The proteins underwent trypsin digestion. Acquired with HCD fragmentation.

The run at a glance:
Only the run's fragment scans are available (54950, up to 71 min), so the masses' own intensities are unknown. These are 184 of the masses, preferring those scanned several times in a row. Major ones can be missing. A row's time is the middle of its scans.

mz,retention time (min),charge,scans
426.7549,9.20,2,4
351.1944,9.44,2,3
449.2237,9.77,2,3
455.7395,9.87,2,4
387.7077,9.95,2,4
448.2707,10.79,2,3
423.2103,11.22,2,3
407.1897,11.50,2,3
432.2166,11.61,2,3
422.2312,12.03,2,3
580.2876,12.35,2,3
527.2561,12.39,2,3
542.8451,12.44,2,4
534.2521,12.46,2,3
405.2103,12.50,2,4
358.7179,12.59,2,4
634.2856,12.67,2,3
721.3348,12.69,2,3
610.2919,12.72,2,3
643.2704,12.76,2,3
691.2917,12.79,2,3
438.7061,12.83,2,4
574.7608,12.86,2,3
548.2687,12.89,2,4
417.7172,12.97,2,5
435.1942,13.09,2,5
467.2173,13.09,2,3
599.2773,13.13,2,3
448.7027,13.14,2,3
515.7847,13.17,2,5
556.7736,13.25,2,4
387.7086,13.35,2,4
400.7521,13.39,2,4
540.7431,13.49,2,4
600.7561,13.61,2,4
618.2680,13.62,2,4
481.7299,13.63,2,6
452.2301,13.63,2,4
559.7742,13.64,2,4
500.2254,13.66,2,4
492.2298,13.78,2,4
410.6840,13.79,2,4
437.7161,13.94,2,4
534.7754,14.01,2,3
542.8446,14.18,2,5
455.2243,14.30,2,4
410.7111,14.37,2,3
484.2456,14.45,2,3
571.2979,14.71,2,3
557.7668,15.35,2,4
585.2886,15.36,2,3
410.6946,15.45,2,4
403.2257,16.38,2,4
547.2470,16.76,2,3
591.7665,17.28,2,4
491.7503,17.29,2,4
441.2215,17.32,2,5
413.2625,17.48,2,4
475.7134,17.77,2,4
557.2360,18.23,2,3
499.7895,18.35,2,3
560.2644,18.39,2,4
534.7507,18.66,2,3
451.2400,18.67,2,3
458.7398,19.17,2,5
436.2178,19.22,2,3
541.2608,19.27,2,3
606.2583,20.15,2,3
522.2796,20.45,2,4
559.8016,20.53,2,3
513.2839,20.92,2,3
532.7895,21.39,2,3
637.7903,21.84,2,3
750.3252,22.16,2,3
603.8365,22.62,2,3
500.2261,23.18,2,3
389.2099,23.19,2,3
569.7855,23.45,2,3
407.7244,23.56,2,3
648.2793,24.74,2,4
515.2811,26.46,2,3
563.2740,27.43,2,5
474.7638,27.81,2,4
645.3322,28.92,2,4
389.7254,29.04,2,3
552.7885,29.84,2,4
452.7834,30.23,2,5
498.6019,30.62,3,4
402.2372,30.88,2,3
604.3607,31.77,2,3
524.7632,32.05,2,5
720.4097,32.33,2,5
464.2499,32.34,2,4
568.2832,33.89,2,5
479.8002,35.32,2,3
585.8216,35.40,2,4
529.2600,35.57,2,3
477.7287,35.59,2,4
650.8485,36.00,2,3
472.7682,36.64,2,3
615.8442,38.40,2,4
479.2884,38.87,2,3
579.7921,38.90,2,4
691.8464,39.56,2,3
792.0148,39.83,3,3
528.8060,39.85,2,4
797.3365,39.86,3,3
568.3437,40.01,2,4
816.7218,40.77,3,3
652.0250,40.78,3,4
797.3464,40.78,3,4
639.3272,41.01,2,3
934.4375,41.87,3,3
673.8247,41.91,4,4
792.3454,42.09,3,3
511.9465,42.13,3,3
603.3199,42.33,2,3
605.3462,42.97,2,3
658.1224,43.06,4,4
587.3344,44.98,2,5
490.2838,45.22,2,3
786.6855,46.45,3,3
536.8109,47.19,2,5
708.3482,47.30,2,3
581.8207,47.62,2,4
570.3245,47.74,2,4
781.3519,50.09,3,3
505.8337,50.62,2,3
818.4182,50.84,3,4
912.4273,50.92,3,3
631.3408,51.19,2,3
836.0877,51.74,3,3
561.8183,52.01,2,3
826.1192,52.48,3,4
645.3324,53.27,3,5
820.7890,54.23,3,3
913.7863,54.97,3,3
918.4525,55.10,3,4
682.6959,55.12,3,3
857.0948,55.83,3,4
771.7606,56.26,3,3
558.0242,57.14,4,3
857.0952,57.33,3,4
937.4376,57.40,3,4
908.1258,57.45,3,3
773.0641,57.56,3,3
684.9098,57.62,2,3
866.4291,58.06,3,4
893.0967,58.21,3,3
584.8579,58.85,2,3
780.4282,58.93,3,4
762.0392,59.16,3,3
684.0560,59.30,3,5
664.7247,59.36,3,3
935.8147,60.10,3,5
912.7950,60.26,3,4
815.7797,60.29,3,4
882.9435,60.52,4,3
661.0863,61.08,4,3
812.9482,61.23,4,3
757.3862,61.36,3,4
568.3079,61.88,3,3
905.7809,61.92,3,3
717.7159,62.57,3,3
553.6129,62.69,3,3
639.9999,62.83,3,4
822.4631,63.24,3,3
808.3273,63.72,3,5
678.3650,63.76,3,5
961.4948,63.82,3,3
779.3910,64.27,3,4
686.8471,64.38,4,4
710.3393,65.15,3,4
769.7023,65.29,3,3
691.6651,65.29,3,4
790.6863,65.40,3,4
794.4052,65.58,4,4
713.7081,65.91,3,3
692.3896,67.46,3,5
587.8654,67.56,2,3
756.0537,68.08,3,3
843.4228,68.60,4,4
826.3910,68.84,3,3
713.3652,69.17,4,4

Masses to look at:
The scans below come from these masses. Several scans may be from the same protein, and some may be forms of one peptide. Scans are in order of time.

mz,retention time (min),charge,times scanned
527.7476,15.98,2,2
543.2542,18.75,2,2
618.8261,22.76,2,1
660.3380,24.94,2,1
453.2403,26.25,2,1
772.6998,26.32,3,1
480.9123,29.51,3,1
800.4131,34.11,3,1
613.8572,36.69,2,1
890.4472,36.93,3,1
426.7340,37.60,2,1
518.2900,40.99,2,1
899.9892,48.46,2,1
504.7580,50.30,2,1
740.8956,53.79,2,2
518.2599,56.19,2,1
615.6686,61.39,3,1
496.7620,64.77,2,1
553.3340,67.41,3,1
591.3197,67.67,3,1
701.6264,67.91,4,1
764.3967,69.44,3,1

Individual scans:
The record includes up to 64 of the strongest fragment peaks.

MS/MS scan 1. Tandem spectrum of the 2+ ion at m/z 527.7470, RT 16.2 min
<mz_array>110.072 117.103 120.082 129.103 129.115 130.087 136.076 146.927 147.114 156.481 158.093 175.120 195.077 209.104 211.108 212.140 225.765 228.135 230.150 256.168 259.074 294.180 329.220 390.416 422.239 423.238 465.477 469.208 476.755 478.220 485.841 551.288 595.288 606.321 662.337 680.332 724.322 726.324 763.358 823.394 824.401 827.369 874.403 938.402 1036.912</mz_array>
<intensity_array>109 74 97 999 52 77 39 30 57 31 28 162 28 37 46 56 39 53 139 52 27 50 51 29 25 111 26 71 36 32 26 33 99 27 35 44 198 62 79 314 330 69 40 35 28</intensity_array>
Call: VQM[+15.9949]EEQFK (0.99)
Protein: Eukaryotic translation initiation factor 3 subunit K (LOC123093408, W5DXL5)
Assignments:
y1	147.114
y2	294.180
y3	422.239
y4	551.288
y5	680.332
y6	827.369
y7++	478.220
b2	228.135
y1-H2O	129.103
y1-NH3	130.087
y7-NH3	938.402
y7-H2O++	469.208
b2-NH3	211.108
imm(F)	120.082

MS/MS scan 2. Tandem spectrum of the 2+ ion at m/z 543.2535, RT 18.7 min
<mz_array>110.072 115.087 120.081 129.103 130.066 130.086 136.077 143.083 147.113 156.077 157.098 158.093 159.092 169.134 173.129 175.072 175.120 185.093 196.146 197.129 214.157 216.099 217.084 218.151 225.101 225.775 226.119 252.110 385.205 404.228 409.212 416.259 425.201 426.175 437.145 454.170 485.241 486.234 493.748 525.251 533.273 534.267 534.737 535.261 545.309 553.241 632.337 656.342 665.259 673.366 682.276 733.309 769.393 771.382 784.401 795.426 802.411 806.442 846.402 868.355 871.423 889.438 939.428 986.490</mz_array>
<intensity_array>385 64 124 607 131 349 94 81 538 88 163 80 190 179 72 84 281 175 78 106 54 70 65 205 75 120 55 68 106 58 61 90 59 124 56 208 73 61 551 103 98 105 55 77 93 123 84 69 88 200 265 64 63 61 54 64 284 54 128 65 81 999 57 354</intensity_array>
Call: DSNHVEWAK (0.99)
Assignments:
y1	147.113
y2	218.151
y3	404.228
y4	533.273
y5	632.337
y6	769.393
y6++	385.205
b4	454.170
b5	553.241
b6	682.276
b7	868.355
y1-H2O	129.103
y1-NH3	130.086
b4-NH3	437.145
b6-NH3	665.259
b7-NH3++	426.175
a2	175.072
precursor-NH3++	534.737
internal-VEWA	486.234
imm(H)	110.072
imm(W)	159.092

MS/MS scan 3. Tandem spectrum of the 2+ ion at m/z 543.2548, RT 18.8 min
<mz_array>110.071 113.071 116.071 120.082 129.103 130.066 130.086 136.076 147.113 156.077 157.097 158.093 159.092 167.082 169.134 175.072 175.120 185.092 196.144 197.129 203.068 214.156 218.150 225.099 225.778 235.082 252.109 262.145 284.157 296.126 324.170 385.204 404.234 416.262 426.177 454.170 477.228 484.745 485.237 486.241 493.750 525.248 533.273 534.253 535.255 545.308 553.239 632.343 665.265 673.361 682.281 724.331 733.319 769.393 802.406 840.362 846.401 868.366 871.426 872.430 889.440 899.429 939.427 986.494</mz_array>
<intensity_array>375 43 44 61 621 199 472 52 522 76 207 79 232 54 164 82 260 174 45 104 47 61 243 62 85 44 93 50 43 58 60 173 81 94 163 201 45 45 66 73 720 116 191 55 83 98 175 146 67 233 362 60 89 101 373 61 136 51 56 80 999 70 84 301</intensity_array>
Same precursor as scan 2 and at about the same time. The peaks in common include scan 2's b6, b7, y1, y2, y3, y4, y5 and y6++.
Call: DSNHVEWAK (0.99)
Assignments:
y1	147.113
y2	218.150
y3	404.234
y4	533.273
y5	632.343
y6++	385.204
b2	203.068
b4	454.170
b5	553.239
b6	682.281
b7	868.366
y1-H2O	129.103
y1-NH3	130.086
y8-NH3++	477.228
a2	175.072
a4	426.177
a7	840.362
precursor-H2O++	534.253
imm(H)	110.071
imm(W)	159.092

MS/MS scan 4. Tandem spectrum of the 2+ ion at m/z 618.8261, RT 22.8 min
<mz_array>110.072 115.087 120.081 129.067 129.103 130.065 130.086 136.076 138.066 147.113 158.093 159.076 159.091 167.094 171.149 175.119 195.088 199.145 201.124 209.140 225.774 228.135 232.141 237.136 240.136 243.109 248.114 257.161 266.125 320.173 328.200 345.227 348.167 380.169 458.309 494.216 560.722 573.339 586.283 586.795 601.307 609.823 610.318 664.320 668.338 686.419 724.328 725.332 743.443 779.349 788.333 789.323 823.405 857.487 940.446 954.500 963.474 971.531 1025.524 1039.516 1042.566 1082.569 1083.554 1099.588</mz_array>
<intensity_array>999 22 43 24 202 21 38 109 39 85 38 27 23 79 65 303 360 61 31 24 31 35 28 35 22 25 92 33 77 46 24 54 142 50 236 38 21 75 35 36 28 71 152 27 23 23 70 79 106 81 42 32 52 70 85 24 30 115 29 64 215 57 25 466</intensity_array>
Call: HGANNGLDIAVR (0.99)
Assignments:
y1	175.119
y3	345.227
y4	458.309
y5	573.339
y6	686.419
y7	743.443
y8	857.487
y9	971.531
y10	1042.566
y11	1099.588
b2	195.088
b3	266.125
b4	380.169
b5	494.216
b7	664.320
b8	779.349
b10	963.474
y1-NH3	158.093
y2-NH3	257.161
y3-NH3	328.200
y9-NH3	954.500
y11-NH3	1082.569
b3-H2O	248.114
a2	167.094
precursor-H2O++	609.823
precursor-NH3++	610.318
internal-GA	129.067
internal-GAN	243.109
imm(H)	110.072

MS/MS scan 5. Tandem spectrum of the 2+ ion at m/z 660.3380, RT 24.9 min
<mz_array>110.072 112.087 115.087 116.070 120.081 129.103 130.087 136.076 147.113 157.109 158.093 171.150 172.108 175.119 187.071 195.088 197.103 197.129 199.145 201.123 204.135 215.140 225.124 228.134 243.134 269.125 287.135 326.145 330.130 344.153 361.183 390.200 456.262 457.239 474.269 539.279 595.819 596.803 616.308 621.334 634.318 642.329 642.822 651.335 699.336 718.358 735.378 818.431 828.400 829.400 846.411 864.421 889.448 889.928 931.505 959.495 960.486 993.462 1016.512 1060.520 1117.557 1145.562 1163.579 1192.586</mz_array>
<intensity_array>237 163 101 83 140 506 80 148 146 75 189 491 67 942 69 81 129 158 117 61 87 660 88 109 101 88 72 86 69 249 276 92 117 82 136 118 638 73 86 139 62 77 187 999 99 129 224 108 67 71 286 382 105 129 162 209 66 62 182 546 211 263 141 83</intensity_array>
Call: EIGRENFIGER (0.99)
Assignments:
y1	175.119
y3	361.183
y4	474.269
y5	621.334
y6	735.378
y7	864.421
y9++	539.279
y10++	595.819
b2	243.134
b4	456.262
b6	699.336
b7	846.411
b8	959.495
b9	1016.512
b10	1145.562
y1-H2O	157.109
y1-NH3	158.093
y2-NH3	287.135
y3-NH3	344.153
y4-NH3	457.239
y6-NH3	718.358
y9-NH3	1060.520
b2-H2O	225.124
b7-H2O	828.400
a2	215.140
a8	931.505
precursor-H2O++	651.335
internal-GE	187.071
imm(R-NH3)	112.087
imm(F)	120.081
b7-H2O 13C	829.400

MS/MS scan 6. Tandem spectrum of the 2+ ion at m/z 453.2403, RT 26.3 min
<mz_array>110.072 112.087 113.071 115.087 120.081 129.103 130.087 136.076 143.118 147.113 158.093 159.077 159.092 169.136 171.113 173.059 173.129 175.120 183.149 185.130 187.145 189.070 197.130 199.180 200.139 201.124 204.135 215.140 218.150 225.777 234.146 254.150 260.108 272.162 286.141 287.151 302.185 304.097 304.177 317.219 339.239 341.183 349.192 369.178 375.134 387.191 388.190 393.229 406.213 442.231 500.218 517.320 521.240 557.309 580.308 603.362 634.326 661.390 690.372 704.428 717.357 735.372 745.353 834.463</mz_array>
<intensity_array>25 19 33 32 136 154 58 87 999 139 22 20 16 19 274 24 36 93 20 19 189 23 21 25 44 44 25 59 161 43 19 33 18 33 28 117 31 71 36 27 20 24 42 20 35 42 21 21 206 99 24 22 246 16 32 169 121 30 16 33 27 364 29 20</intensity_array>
Call: AVTLDGMAK (0.99)
Assignments:
y1	147.113
y2	218.150
y3	349.192
y4	406.213
y5	521.240
y6	634.326
y7	735.372
b2	171.113
b3	272.162
y1-H2O	129.103
y1-NH3	130.087
y2-H2O	200.139
y2-NH3	201.124
y7-H2O	717.357
b3-H2O	254.150
a2	143.118
internal-TL-CO	187.145
internal-GM	189.070
internal-TL-H2O	197.130
internal-TL	215.140
internal-GMA	260.108
internal-LDG	286.141
internal-DGM	304.097
internal-DGMA	375.134
internal-TLDG	387.191

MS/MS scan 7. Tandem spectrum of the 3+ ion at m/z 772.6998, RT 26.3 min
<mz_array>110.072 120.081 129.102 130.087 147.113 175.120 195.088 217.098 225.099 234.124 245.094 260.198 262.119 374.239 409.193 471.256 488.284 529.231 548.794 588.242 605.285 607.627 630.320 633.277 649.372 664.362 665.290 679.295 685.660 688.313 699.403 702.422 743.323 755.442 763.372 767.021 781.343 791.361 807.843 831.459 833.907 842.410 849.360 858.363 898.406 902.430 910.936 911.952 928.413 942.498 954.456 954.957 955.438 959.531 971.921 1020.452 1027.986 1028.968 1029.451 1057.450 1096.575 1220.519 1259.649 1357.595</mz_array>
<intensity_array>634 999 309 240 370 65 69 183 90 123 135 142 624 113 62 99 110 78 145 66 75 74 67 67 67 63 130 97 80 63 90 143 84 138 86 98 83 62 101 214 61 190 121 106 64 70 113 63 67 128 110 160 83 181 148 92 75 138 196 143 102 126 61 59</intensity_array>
Call: FNFSHGTHEYHQETLNNLK (0.99)
Assignments:
y1	147.113
y2	260.198
y3	374.239
y4	488.284
y6	702.422
y7	831.459
y8	959.531
y9	1096.575
y9++	548.794
y10	1259.649
y10++	630.320
y12++	763.372
y14++	842.410
y15++	910.936
y16++	954.456
y17++	1027.986
y17+++	685.660
b2	262.119
b3	409.193
b5	633.277
b7	791.361
b8	928.413
b9	1057.450
b9++	529.231
b10	1220.519
b11	1357.595
b11++	679.295
b12++	743.323
b13++	807.843
b14++	858.363
b16++	971.921
b17++	1028.968
y1-H2O	129.102
y1-NH3	130.087
y4-NH3	471.256
y8-NH3	942.498
y14-NH3++	833.907
y15-NH3++	902.430
b2-NH3	245.094
b14-H2O++	849.360
b17-NH3++	1020.452
a2	234.124
a5	605.285
a9	1029.451
precursor-NH3+++	767.021
internal-HG	195.088
internal-SH	225.099
imm(H)	110.072
imm(F)	120.081
y16++ 13C	954.957

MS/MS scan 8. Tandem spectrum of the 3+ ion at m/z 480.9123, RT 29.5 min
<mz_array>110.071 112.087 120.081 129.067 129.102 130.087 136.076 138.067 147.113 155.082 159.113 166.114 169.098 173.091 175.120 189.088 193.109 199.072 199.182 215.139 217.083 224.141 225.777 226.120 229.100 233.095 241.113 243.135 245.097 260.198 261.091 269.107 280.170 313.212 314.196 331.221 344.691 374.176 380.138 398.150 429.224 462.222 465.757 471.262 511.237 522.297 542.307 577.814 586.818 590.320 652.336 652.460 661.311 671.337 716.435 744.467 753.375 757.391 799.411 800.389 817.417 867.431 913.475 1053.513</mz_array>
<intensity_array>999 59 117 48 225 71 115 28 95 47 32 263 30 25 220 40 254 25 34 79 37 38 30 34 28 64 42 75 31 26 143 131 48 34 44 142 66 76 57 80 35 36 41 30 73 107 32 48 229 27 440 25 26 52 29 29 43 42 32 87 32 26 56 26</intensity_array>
Call: HMEIIEEIDRR (0.99)
Assignments:
y1	175.120
y2	331.221
y2++	166.114
y4++	280.170
y5++	344.691
y6	817.417
y7++	465.757
y8++	522.297
y9++	586.818
y10++	652.336
b2	269.107
b3	398.150
b4	511.237
y2-H2O	313.212
y2-NH3	314.196
y3-NH3	429.224
y4-NH3	542.307
y6-H2O	799.411
y6-NH3	800.389
y7-NH3	913.475
y9-H2O++	577.814
b3-H2O	380.138
a2	241.113
internal-EI-CO	215.139
internal-ME-CO	233.095
internal-EI	243.135
internal-ME	261.091
internal-MEI	374.176
imm(H)	110.071
imm(R-NH3)	112.087

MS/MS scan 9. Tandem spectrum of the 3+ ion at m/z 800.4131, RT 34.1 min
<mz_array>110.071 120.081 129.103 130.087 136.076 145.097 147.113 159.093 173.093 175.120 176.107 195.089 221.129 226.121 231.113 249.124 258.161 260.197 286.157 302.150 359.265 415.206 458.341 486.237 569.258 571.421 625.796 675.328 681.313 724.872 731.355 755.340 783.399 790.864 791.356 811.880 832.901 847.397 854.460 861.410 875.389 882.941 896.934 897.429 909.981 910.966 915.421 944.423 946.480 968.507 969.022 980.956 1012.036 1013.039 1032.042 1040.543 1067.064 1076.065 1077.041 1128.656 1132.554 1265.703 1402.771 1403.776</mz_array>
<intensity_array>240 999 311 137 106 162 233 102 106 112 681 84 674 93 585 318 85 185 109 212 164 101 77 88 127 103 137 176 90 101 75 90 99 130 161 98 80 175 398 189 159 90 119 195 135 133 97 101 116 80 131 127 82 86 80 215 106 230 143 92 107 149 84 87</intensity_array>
Call: FTAGSVEPAHHHTFGHDLVVLK (0.99)
Assignments:
y1	147.113
y2	260.197
y3	359.265
y4	458.341
y5	571.421
y10	1128.656
y11	1265.703
y12	1402.771
y15++	854.460
y17++	968.507
y18++	1012.036
y19++	1040.543
y20++	1076.065
b2	249.124
y1-H2O	129.103
y1-NH3	130.087
y16-H2O++	909.981
y19-NH3++	1032.042
y20-H2O++	1067.064
b2-H2O	231.113
b3-H2O	302.150
a2	221.129
internal-TA-CO	145.097
internal-TA	173.093
internal-GH	195.089
imm(H)	110.071
imm(F)	120.081
y12 13C	1403.776

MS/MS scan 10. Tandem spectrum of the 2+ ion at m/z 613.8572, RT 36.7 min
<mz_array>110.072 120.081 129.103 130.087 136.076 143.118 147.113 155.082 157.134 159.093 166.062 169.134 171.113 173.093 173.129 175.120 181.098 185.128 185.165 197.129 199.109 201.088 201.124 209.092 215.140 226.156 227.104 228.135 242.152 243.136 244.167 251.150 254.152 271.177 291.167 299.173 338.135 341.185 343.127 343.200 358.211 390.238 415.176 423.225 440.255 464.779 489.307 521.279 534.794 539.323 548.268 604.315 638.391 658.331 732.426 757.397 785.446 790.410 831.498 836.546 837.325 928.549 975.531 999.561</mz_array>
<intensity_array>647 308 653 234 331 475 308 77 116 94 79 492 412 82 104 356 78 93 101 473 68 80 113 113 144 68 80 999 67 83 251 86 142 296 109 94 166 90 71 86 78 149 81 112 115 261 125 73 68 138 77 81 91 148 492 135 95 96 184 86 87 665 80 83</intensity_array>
Call: GLGAPVGSVVVGSK (0.99)
Assignments:
y1	147.113
y3	291.167
y4	390.238
y5	489.307
y8	732.426
y9	831.498
y10	928.549
y10++	464.779
b2	171.113
b3	228.135
b4	299.173
y1-H2O	129.103
y1-NH3	130.087
a2	143.118
a4	271.177
internal-LGA	242.152
internal-PVG	254.152
internal-PVGS	341.185
internal-VGSV	343.200
internal-PVGSV	440.255
internal-PVGSVV	539.323

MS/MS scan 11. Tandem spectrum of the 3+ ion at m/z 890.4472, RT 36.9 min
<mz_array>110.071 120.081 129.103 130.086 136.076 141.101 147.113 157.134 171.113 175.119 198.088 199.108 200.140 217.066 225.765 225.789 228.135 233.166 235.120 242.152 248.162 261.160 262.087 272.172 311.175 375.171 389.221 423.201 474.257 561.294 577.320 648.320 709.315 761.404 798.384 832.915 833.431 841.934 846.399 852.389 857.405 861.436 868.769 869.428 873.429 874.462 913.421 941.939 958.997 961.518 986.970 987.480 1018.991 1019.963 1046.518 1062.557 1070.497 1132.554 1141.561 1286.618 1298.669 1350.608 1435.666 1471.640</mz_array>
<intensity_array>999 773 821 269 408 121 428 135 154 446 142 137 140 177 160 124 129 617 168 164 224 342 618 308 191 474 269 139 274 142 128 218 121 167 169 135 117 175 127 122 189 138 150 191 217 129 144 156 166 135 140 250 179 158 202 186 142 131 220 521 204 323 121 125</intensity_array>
Call: FLQYNSPHPTVADHTSILSSPETK (0.99)
Assignments:
y1	147.113
y2	248.162
y4	474.257
y5	561.294
y6	648.320
y7	761.404
y9	961.518
y10	1062.557
y16++	841.934
y18++	958.997
b2	261.160
b3	389.221
b8	987.480
y1-H2O	129.103
y1-NH3	130.086
y16-H2O++	832.915
y16-NH3++	833.431
y21-NH3++	1132.554
b15-NH3++	846.399
b19-NH3++	1046.518
a2	233.166
internal-VA	171.113
internal-PT	199.108
internal-PH	235.120
internal-LQ	242.152
internal-VADH	423.201
imm(H)	110.071
imm(F)	120.081
imm(Y)	136.076

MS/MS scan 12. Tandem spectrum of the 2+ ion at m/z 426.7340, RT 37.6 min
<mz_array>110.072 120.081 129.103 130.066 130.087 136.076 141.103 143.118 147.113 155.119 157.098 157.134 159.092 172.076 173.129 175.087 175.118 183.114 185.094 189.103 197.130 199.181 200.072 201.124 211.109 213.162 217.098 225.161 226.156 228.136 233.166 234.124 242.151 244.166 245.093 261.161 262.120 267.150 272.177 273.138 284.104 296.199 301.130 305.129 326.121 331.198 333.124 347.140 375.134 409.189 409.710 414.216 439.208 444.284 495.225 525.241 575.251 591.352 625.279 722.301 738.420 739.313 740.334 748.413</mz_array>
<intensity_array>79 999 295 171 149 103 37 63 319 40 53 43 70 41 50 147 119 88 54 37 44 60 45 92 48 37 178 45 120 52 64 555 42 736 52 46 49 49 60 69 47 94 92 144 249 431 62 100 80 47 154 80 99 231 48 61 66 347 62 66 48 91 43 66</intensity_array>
Call: NFFLSPK (0.99)
Assignments:
y1	147.113
y2	244.166
y3	331.198
y4	444.284
y5	591.352
y6	738.420
b2	262.120
b3	409.189
y1-H2O	129.103
y1-NH3	130.087
y2-H2O	226.156
b2-NH3	245.093
a2	234.124
internal-SP-CO	157.098
internal-LS-CO	173.129
internal-LS-H2O	183.114
internal-SP	185.094
internal-LS	201.124
internal-FL-CO	233.166
internal-FL	261.161
imm(F)	120.081

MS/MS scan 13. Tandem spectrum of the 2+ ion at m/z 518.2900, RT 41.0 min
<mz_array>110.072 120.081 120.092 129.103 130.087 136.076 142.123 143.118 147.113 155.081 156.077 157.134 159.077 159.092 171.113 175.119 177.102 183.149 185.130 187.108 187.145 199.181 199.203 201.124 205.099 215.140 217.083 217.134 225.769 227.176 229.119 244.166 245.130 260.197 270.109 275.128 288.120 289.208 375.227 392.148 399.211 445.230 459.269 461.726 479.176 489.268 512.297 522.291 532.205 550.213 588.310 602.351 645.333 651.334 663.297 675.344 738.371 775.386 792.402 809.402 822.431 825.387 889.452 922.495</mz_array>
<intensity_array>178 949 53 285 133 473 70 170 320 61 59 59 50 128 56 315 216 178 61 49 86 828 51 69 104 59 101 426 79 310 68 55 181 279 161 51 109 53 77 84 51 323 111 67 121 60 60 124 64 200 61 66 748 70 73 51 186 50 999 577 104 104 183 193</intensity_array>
Call: ILASEFDIK (0.99)
Assignments:
y1	147.113
y2	260.197
y3	375.227
y4	522.291
y5	651.334
y6	738.371
y7	809.402
y8	922.495
b2	227.176
b8	889.452
y1-H2O	129.103
y1-NH3	130.087
a2	199.181
internal-ASE-H2O	270.109
internal-ASE	288.120
internal-EFD	392.148
internal-SEFD	479.176
imm(F)	120.081
Probable second peptide in the scan: FPFGENLGR (2+), giving y1 175.119, b2 245.130, y4 459.269, y5 588.310, y6 645.333, y7 792.402

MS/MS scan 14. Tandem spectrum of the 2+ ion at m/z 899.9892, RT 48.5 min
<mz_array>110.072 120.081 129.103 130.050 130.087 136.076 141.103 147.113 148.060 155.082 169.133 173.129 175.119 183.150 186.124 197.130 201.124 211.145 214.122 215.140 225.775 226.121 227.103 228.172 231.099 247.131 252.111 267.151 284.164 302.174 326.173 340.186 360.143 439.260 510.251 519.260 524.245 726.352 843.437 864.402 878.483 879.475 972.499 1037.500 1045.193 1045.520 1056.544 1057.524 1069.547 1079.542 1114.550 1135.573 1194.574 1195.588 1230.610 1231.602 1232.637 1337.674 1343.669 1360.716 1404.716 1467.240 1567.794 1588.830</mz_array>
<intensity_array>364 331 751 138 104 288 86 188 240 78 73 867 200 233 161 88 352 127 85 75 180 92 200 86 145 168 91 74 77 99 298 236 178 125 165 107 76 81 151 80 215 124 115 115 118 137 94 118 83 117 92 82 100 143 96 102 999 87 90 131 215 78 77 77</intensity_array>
Call: LPEVKPYFSSSLYIR (0.99)
Assignments:
y1	175.119
y8	972.499
y9	1135.573
y10	1232.637
y11	1360.716
y13	1588.830
y14++	843.437
b2	211.145
b3	340.186
b4	439.260
a2	183.150
internal-PEV	326.173
imm(F)	120.081
imm(Y)	136.076

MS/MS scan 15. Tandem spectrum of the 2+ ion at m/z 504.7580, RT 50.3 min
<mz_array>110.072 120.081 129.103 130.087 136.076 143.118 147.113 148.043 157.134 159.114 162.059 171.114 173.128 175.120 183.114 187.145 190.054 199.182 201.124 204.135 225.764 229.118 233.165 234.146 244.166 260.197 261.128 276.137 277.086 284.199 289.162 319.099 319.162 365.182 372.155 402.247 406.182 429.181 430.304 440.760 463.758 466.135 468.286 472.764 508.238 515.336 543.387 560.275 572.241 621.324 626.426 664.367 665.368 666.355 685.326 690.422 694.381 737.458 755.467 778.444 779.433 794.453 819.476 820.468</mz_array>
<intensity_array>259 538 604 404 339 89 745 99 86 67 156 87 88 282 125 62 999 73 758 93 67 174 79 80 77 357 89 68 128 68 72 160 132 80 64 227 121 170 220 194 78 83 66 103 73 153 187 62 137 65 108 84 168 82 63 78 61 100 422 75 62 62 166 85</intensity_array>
Call: [+42.0106]-M[+15.9949]EM[+15.9949]LGLLK (0.99)
Assignments:
y1	147.113
y2	260.197
y4	430.304
y5	543.387
y6	690.422
b1	190.054
b2	319.099
b3	466.135
y1-H2O	129.103
y1-NH3	130.087
y6-CH4SO	626.426
y7-CH4SO	755.467
b5-CH4SO	572.241
b6-CH4SO	685.326
a1	162.059
precursor-CH4SO++	472.764
internal-LGL	284.199

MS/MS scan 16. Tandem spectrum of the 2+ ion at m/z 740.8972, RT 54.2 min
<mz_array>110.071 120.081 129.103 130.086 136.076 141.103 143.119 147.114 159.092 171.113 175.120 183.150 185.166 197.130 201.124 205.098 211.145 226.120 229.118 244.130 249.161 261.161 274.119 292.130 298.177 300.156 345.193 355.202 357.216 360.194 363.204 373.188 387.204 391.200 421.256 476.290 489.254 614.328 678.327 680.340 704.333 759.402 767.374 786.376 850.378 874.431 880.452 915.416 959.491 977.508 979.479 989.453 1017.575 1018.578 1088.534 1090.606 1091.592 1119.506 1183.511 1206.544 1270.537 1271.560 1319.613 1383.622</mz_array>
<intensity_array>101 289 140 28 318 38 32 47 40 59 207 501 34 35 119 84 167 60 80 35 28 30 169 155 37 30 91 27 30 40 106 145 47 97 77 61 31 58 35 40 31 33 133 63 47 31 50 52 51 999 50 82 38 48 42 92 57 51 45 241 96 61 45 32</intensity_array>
Call: FGSVIPISGSDFVR (0.90)
Assignments:
y1	175.120
y3	421.256
y6	680.340
y7	767.374
y8	880.452
y9	977.508
y9++	489.254
y10	1090.606
b2	205.098
b3	292.130
b4	391.200
y9-H2O	959.491
b3-H2O	274.119
b4-H2O	373.188
a4	363.204
internal-IP-CO	183.150
internal-IS	201.124
internal-IP	211.145
internal-GSV-H2O	226.120
internal-GSV	244.130
internal-PIS	298.177
internal-PISG	355.202
internal-GSVI	357.216
imm(F)	120.081

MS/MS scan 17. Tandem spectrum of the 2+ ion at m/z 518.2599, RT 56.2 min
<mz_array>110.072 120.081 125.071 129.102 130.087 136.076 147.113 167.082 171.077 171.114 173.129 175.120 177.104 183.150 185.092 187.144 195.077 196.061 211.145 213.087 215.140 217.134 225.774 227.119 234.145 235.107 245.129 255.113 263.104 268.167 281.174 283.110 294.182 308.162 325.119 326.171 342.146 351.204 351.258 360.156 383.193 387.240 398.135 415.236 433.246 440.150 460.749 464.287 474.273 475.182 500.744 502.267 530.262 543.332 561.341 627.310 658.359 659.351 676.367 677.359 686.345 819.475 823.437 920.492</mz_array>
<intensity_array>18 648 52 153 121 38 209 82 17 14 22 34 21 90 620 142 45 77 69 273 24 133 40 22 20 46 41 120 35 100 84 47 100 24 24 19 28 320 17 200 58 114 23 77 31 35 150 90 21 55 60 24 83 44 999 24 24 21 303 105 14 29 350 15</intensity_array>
Call: DPFDPLGFK (0.99)
Assignments:
y1	147.113
y2	294.182
y3	351.204
y4	464.287
y5	561.341
y5++	281.174
y6	676.367
y7	823.437
y8	920.492
y8++	460.749
b2	213.087
b3	360.156
b4	475.182
y1-H2O	129.102
y1-NH3	130.087
y6-H2O	658.359
b2-H2O	195.077
b3-H2O	342.146
a2	185.092
internal-LG	171.114
internal-PL-CO	183.150
internal-PL	211.145
internal-PF-CO	217.134
internal-FD-CO	235.107
internal-PF	245.129
internal-FD	263.104
internal-PLG	268.167
internal-DPL	326.171
internal-DPLG	383.193
internal-PLGF	415.236
imm(F)	120.081

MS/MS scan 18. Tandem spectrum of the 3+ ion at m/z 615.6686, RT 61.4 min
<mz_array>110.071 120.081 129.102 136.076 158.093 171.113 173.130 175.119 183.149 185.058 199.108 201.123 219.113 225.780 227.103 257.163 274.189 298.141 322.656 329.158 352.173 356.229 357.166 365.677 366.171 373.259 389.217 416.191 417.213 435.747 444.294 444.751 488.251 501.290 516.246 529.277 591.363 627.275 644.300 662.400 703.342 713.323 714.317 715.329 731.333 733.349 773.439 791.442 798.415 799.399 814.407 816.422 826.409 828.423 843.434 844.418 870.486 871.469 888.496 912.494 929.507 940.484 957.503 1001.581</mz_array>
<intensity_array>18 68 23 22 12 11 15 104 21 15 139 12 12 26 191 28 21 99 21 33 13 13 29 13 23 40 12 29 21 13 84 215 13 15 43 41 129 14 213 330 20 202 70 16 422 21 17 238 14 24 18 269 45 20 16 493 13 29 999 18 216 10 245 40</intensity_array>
Call: RGDSLDSLLPEAFAVVR (0.99)
Assignments:
y1	175.119
y2	274.189
y3	373.259
y4	444.294
y5	591.363
y6	662.400
y7	791.442
y8	888.496
y8++	444.751
y9	1001.581
y9++	501.290
b3	329.158
b4	416.191
b5	529.277
b6	644.300
b6++	322.656
b7	731.333
b7++	366.171
b8	844.418
b9	957.503
y1-NH3	158.093
y2-NH3	257.163
y3-NH3	356.229
y7-H2O	773.439
y8-H2O	870.486
y8-NH3	871.469
y8-H2O++	435.747
b6-NH3	627.275
b7-H2O	713.323
b7-H2O++	357.166
b8-H2O	826.409
b9-NH3	940.484
a7	703.342
a8	816.422
a9	929.507
internal-AV	171.113
internal-SL-CO	173.130
internal-PE-CO	199.108
internal-SL	201.123
internal-AF	219.113
internal-PE	227.103
internal-PEA	298.141
internal-AFAV	389.217
internal-PEAFA	516.246
imm(F)	120.081

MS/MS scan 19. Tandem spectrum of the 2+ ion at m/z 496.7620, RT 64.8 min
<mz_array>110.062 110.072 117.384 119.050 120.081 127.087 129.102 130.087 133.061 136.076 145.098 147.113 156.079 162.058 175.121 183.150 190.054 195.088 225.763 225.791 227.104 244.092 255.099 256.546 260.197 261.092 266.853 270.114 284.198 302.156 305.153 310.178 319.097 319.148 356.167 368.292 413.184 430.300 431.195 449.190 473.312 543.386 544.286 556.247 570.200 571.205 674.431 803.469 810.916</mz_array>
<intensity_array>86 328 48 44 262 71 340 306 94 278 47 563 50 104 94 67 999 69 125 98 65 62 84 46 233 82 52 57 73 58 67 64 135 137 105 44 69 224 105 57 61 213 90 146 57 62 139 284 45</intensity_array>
Compared with scan 15, this peptide measures about 15.99 Da lighter. Shared peaks include that scan's b1, b2, y1, y2, y4 and y5. Shifted by that mass: that scan's y6 to 674.431.
Call: [+42.0106]-M[+15.9949]EMLGLLK (0.99)
Assignments:
y1	147.113
y2	260.197
y4	430.300
y5	543.386
y6	674.431
y7	803.469
b1	190.054
b2	319.097
y1-H2O	129.102
y1-NH3	130.087
b2-CH4SO	255.099
b5-CH4SO	556.247
a1	162.058
internal-EM	261.092
internal-LGL	284.198
internal-MLG	302.156
internal-EMLG	431.195

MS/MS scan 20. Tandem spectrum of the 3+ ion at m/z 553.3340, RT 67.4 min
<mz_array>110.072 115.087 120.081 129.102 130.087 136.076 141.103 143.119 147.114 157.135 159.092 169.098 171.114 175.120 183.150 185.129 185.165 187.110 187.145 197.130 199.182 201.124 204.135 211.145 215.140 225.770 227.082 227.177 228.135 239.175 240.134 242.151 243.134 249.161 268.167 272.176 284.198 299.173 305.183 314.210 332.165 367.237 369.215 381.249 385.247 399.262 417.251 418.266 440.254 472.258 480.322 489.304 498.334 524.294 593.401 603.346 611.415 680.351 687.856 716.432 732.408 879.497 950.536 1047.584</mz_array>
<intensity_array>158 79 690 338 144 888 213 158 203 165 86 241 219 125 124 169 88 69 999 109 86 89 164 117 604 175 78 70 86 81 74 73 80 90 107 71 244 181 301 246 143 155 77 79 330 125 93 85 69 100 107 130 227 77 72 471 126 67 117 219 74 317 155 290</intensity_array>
Call: TLVAILPAYLNALTGK (0.99)
Assignments:
y1	147.114
y2	204.135
y3	305.183
y4	418.266
y5	489.304
y6	603.346
y7	716.432
y8	879.497
y8++	440.254
y9	950.536
y10	1047.584
y10++	524.294
b2	215.140
b3	314.210
b4	385.247
b5	498.334
b6	611.415
y1-H2O	129.102
y1-NH3	130.087
y2-NH3	187.110
y4-NH3++	201.124
b2-H2O	197.130
b4-H2O	367.237
b5-H2O	480.322
b6-H2O	593.401
a2	187.145
internal-PA-CO	141.103
internal-VA-CO	143.119
internal-AI-CO	157.135
internal-PA	169.098
internal-VA	171.114
internal-LP-CO	183.150
internal-AI	185.129
internal-IL-CO	199.182
internal-LP	211.145
internal-IL	227.177
internal-LN	228.135
internal-LVA	284.198
internal-LNA	299.173
imm(Y)	136.076

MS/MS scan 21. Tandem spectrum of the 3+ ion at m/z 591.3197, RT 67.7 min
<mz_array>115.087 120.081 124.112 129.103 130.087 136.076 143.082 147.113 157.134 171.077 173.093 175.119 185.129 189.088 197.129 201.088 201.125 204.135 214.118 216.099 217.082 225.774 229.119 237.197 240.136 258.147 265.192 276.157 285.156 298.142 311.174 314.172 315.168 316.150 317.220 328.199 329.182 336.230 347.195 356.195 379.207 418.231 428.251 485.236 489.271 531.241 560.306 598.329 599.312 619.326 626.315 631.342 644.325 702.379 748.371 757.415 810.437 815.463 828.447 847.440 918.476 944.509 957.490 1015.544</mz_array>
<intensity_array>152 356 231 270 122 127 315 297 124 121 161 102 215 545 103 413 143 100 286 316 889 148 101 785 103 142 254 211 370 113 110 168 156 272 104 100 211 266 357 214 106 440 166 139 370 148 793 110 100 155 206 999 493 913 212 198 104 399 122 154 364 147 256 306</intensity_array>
Call: SEVSQLIAELAAAAAAEK (0.99)
Assignments:
y1	147.113
y2	276.157
y3	347.195
y4	418.231
y5	489.271
y6	560.306
y7	631.342
y8	702.379
y9	815.463
y10	944.509
y11	1015.544
b2	217.082
b3	316.150
b5	531.241
b6	644.325
b7	757.415
b8	828.447
b9	957.490
y1-H2O	129.103
y1-NH3	130.087
y2-H2O	258.147
y3-H2O	329.182
b3-H2O	298.142
b6-H2O	626.315
b8-H2O	810.437
a2	189.088
internal-AA-CO	115.087
internal-AA	143.082
internal-IA-CO	157.134
internal-AE-CO	173.093
internal-IA	185.129
internal-AE	201.088
internal-EV-CO	201.125
internal-AAA	214.118
internal-SQ	216.099
internal-EV	229.119
internal-AAAA	285.156
internal-IAE	314.172
internal-VSQ	315.168
internal-VSQL	428.251

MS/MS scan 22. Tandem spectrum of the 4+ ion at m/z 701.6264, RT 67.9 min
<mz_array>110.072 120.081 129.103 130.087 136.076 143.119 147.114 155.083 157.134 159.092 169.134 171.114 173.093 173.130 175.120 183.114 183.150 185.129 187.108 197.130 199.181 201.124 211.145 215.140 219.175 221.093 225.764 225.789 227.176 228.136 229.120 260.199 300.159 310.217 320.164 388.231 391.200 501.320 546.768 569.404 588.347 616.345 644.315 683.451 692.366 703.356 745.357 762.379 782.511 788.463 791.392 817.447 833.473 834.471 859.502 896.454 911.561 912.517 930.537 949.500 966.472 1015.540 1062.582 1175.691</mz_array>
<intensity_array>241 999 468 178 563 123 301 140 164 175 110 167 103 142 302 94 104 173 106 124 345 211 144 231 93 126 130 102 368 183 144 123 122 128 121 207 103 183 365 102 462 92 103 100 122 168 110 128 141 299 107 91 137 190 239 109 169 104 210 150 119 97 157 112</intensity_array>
Call: YGVAVGNTPGVLTETTAELAASLSLAAAR (0.90)
Assignments:
y1	175.120
y4	388.231
y5	501.320
y6	588.347
y8	788.463
y9	859.502
y10	930.537
b2	221.093
b3	320.164
b4	391.200
b8	762.379
b11	1015.540
y10-H2O	912.517
b7-NH3	644.315
b8-NH3	745.357
internal-GVA	228.136
imm(Y)	136.076

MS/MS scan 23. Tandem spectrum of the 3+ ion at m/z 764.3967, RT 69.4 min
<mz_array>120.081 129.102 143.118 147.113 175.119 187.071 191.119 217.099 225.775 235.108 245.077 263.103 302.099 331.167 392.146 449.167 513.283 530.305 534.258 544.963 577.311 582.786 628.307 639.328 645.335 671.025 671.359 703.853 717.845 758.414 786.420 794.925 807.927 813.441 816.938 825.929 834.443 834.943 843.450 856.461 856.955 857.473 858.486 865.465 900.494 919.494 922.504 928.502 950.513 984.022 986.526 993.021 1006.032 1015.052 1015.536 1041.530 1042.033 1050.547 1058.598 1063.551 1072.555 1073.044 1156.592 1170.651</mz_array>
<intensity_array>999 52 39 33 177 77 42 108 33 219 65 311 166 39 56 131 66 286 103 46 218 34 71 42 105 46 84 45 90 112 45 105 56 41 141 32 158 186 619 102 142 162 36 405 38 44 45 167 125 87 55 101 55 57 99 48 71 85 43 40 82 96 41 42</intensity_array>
Call: unidentified

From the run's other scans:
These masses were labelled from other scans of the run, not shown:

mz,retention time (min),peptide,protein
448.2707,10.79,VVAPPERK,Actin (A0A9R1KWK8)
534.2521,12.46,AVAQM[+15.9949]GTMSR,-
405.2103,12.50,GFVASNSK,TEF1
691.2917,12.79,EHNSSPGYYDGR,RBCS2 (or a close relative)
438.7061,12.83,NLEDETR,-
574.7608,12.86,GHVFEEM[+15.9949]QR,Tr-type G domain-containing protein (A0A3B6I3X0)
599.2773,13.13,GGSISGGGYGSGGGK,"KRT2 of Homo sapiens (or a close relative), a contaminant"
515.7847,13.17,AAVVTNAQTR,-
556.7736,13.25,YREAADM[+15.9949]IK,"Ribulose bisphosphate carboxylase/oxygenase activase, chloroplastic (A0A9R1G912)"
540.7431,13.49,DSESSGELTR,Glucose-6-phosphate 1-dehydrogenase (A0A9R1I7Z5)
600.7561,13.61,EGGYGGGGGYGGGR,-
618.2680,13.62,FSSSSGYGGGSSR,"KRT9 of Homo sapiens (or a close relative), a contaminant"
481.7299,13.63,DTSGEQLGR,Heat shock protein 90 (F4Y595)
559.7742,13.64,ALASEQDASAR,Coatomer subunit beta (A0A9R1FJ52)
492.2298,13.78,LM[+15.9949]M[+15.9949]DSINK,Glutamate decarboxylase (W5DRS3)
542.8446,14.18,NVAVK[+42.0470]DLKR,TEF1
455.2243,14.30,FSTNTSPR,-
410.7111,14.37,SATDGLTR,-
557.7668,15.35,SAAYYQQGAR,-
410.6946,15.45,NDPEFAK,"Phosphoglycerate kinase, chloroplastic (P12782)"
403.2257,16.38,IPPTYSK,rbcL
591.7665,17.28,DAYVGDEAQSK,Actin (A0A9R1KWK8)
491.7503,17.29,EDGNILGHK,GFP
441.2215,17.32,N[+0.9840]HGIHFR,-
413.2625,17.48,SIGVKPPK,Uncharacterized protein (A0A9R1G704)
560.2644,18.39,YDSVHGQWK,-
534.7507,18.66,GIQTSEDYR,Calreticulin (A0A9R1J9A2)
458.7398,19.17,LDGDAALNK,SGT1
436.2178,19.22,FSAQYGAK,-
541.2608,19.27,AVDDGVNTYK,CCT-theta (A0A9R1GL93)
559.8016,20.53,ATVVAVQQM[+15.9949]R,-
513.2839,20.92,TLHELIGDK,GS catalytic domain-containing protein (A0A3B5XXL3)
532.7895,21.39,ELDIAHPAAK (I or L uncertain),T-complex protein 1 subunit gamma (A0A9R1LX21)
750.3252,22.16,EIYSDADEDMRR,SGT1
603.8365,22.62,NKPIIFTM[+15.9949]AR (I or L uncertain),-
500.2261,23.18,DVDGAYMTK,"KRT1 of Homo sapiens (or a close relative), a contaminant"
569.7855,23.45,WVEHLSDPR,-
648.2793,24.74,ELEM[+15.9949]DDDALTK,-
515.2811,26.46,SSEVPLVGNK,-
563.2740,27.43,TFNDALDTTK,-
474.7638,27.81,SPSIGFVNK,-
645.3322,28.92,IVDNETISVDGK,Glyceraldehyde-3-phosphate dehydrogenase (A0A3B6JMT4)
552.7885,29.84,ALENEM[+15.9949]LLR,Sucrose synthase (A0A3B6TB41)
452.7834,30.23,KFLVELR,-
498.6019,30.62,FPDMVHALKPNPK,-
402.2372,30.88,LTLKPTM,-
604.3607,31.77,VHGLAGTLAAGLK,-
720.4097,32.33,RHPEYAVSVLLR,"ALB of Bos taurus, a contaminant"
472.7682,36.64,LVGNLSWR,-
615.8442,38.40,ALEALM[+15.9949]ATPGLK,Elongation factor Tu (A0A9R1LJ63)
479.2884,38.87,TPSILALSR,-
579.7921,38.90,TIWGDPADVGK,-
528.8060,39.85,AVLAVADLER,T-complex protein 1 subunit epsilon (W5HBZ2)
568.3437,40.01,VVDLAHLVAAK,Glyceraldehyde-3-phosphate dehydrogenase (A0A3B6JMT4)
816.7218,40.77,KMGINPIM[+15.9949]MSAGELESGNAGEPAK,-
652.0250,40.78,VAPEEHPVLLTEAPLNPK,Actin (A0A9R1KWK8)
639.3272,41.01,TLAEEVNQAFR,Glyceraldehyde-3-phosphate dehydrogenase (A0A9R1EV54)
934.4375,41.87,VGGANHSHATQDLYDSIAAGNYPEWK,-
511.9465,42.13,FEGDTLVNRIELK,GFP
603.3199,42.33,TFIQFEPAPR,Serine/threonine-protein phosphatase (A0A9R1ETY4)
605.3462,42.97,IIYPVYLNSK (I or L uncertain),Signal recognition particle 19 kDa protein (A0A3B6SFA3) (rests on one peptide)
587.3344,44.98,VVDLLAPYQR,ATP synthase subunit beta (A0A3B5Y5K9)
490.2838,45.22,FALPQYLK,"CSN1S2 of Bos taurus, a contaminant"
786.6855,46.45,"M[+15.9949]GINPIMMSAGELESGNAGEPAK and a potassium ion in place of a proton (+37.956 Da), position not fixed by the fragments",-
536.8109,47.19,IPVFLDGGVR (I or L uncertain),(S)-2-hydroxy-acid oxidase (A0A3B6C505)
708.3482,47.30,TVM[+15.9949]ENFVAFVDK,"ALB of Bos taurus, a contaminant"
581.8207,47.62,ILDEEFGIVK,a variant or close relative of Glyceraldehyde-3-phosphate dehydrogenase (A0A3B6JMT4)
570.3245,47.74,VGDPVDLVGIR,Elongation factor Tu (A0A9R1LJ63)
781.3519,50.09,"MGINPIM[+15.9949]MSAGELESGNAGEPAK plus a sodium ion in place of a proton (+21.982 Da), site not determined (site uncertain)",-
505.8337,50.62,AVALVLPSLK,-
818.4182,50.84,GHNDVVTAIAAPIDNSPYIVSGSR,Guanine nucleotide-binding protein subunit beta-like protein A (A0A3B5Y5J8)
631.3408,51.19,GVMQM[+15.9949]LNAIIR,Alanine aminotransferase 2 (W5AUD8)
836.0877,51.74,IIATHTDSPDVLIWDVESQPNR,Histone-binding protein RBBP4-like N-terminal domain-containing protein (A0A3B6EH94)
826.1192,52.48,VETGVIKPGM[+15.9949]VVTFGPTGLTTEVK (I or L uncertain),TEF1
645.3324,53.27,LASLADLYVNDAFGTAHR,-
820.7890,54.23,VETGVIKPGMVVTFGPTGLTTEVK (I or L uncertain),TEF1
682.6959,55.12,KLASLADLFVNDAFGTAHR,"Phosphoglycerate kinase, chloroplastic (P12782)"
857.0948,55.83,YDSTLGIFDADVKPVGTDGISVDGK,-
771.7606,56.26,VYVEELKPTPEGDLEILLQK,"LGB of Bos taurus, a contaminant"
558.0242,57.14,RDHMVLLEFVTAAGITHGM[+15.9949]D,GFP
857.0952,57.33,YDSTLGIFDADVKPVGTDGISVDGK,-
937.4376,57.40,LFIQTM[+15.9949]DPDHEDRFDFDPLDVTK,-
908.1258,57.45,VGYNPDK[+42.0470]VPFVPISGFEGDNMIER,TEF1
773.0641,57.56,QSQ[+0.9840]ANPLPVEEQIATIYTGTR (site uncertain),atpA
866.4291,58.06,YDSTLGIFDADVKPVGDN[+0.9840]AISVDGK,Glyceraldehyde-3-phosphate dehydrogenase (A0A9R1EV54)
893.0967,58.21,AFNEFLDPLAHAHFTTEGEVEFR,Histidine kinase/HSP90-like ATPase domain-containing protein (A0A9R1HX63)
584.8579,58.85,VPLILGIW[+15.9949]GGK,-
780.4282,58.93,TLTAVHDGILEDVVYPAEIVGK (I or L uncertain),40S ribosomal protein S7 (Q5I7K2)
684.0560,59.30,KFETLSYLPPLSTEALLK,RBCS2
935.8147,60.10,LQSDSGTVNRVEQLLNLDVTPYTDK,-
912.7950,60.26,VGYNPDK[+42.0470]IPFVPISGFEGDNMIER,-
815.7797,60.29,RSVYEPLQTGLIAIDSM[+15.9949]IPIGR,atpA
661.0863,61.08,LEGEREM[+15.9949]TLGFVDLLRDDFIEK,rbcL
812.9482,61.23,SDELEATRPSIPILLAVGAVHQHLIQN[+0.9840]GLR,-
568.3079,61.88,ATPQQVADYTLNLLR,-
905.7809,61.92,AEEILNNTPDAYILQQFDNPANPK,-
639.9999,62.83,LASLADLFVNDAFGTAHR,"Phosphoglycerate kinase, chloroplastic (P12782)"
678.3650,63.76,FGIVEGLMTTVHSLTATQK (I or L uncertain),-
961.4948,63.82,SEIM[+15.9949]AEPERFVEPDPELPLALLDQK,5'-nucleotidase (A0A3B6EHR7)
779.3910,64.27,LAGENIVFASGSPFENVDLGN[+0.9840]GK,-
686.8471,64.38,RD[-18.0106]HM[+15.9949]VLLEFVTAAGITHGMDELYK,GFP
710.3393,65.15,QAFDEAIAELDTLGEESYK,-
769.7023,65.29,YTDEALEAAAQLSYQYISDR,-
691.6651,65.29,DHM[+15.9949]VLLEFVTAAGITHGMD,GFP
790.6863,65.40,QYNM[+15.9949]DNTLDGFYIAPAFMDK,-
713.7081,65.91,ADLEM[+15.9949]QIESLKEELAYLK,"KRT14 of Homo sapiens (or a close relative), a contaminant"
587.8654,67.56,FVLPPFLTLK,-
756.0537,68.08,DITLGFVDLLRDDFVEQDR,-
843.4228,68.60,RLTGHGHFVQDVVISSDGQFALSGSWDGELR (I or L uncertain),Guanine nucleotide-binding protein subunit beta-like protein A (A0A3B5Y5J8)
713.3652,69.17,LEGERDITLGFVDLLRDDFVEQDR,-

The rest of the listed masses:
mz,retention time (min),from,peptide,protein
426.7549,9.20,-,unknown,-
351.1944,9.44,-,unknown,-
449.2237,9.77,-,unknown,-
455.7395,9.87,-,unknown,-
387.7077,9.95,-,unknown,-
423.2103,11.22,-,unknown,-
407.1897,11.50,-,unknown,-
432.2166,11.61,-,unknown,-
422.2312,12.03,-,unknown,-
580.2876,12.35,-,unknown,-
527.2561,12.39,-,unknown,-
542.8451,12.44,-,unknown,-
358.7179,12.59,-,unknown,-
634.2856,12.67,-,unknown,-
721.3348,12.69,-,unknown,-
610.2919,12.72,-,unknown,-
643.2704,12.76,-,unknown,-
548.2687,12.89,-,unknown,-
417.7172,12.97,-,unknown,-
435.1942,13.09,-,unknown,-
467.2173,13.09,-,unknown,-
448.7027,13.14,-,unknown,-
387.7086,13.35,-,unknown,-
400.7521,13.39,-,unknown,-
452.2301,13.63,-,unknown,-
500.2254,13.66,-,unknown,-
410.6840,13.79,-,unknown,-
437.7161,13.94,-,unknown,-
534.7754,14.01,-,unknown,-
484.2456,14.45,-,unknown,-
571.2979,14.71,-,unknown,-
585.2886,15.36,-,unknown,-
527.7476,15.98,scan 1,VQM[+15.9949]EEQFK,Eukaryotic translation initiation factor 3 subunit K (W5DXL5)
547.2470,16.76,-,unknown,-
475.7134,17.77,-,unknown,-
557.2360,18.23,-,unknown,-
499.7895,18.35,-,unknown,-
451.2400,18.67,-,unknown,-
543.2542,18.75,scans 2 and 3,DSNHVEWAK,-
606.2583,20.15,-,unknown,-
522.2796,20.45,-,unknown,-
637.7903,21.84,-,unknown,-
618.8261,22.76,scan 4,HGANNGLDIAVR,-
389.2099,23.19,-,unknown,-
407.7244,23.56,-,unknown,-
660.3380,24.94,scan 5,EIGRENFIGER,-
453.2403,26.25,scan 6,AVTLDGMAK,-
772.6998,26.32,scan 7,FNFSHGTHEYHQETLNNLK,-
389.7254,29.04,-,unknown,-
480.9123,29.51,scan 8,HMEIIEEIDRR,-
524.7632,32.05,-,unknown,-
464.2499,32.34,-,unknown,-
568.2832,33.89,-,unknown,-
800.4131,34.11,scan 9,FTAGSVEPAHHHTFGHDLVVLK,-
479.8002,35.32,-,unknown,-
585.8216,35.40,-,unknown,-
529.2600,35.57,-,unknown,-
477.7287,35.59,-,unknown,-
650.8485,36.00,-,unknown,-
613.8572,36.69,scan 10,GLGAPVGSVVVGSK,-
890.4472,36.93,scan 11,FLQYNSPHPTVADHTSILSSPETK,-
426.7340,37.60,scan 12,NFFLSPK,-
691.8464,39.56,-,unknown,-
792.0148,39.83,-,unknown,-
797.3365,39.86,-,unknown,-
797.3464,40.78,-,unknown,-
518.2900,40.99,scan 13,ILASEFDIK,-
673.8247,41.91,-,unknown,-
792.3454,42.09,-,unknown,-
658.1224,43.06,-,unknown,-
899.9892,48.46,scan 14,LPEVKPYFSSSLYIR,-
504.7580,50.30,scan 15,[+42.0106]-M[+15.9949]EM[+15.9949]LGLLK,-
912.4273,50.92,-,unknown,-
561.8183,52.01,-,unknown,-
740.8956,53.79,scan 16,FGSVIPISGSDFVR,-
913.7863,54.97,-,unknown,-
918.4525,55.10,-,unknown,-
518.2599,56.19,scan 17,DPFDPLGFK,-
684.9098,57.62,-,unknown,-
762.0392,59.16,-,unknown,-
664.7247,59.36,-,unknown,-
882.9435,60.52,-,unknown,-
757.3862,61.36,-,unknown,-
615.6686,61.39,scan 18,RGDSLDSLLPEAFAVVR,-
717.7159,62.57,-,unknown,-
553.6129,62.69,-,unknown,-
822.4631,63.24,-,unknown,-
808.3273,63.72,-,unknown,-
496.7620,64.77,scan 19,[+42.0106]-M[+15.9949]EMLGLLK,-
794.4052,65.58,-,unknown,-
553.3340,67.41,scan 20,TLVAILPAYLNALTGK,-
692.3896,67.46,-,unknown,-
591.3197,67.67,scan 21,SEVSQLIAELAAAAAAEK,-
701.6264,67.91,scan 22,YGVAVGNTPGVLTETTAELAASLSLAAAR,-
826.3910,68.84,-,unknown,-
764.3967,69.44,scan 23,unknown,-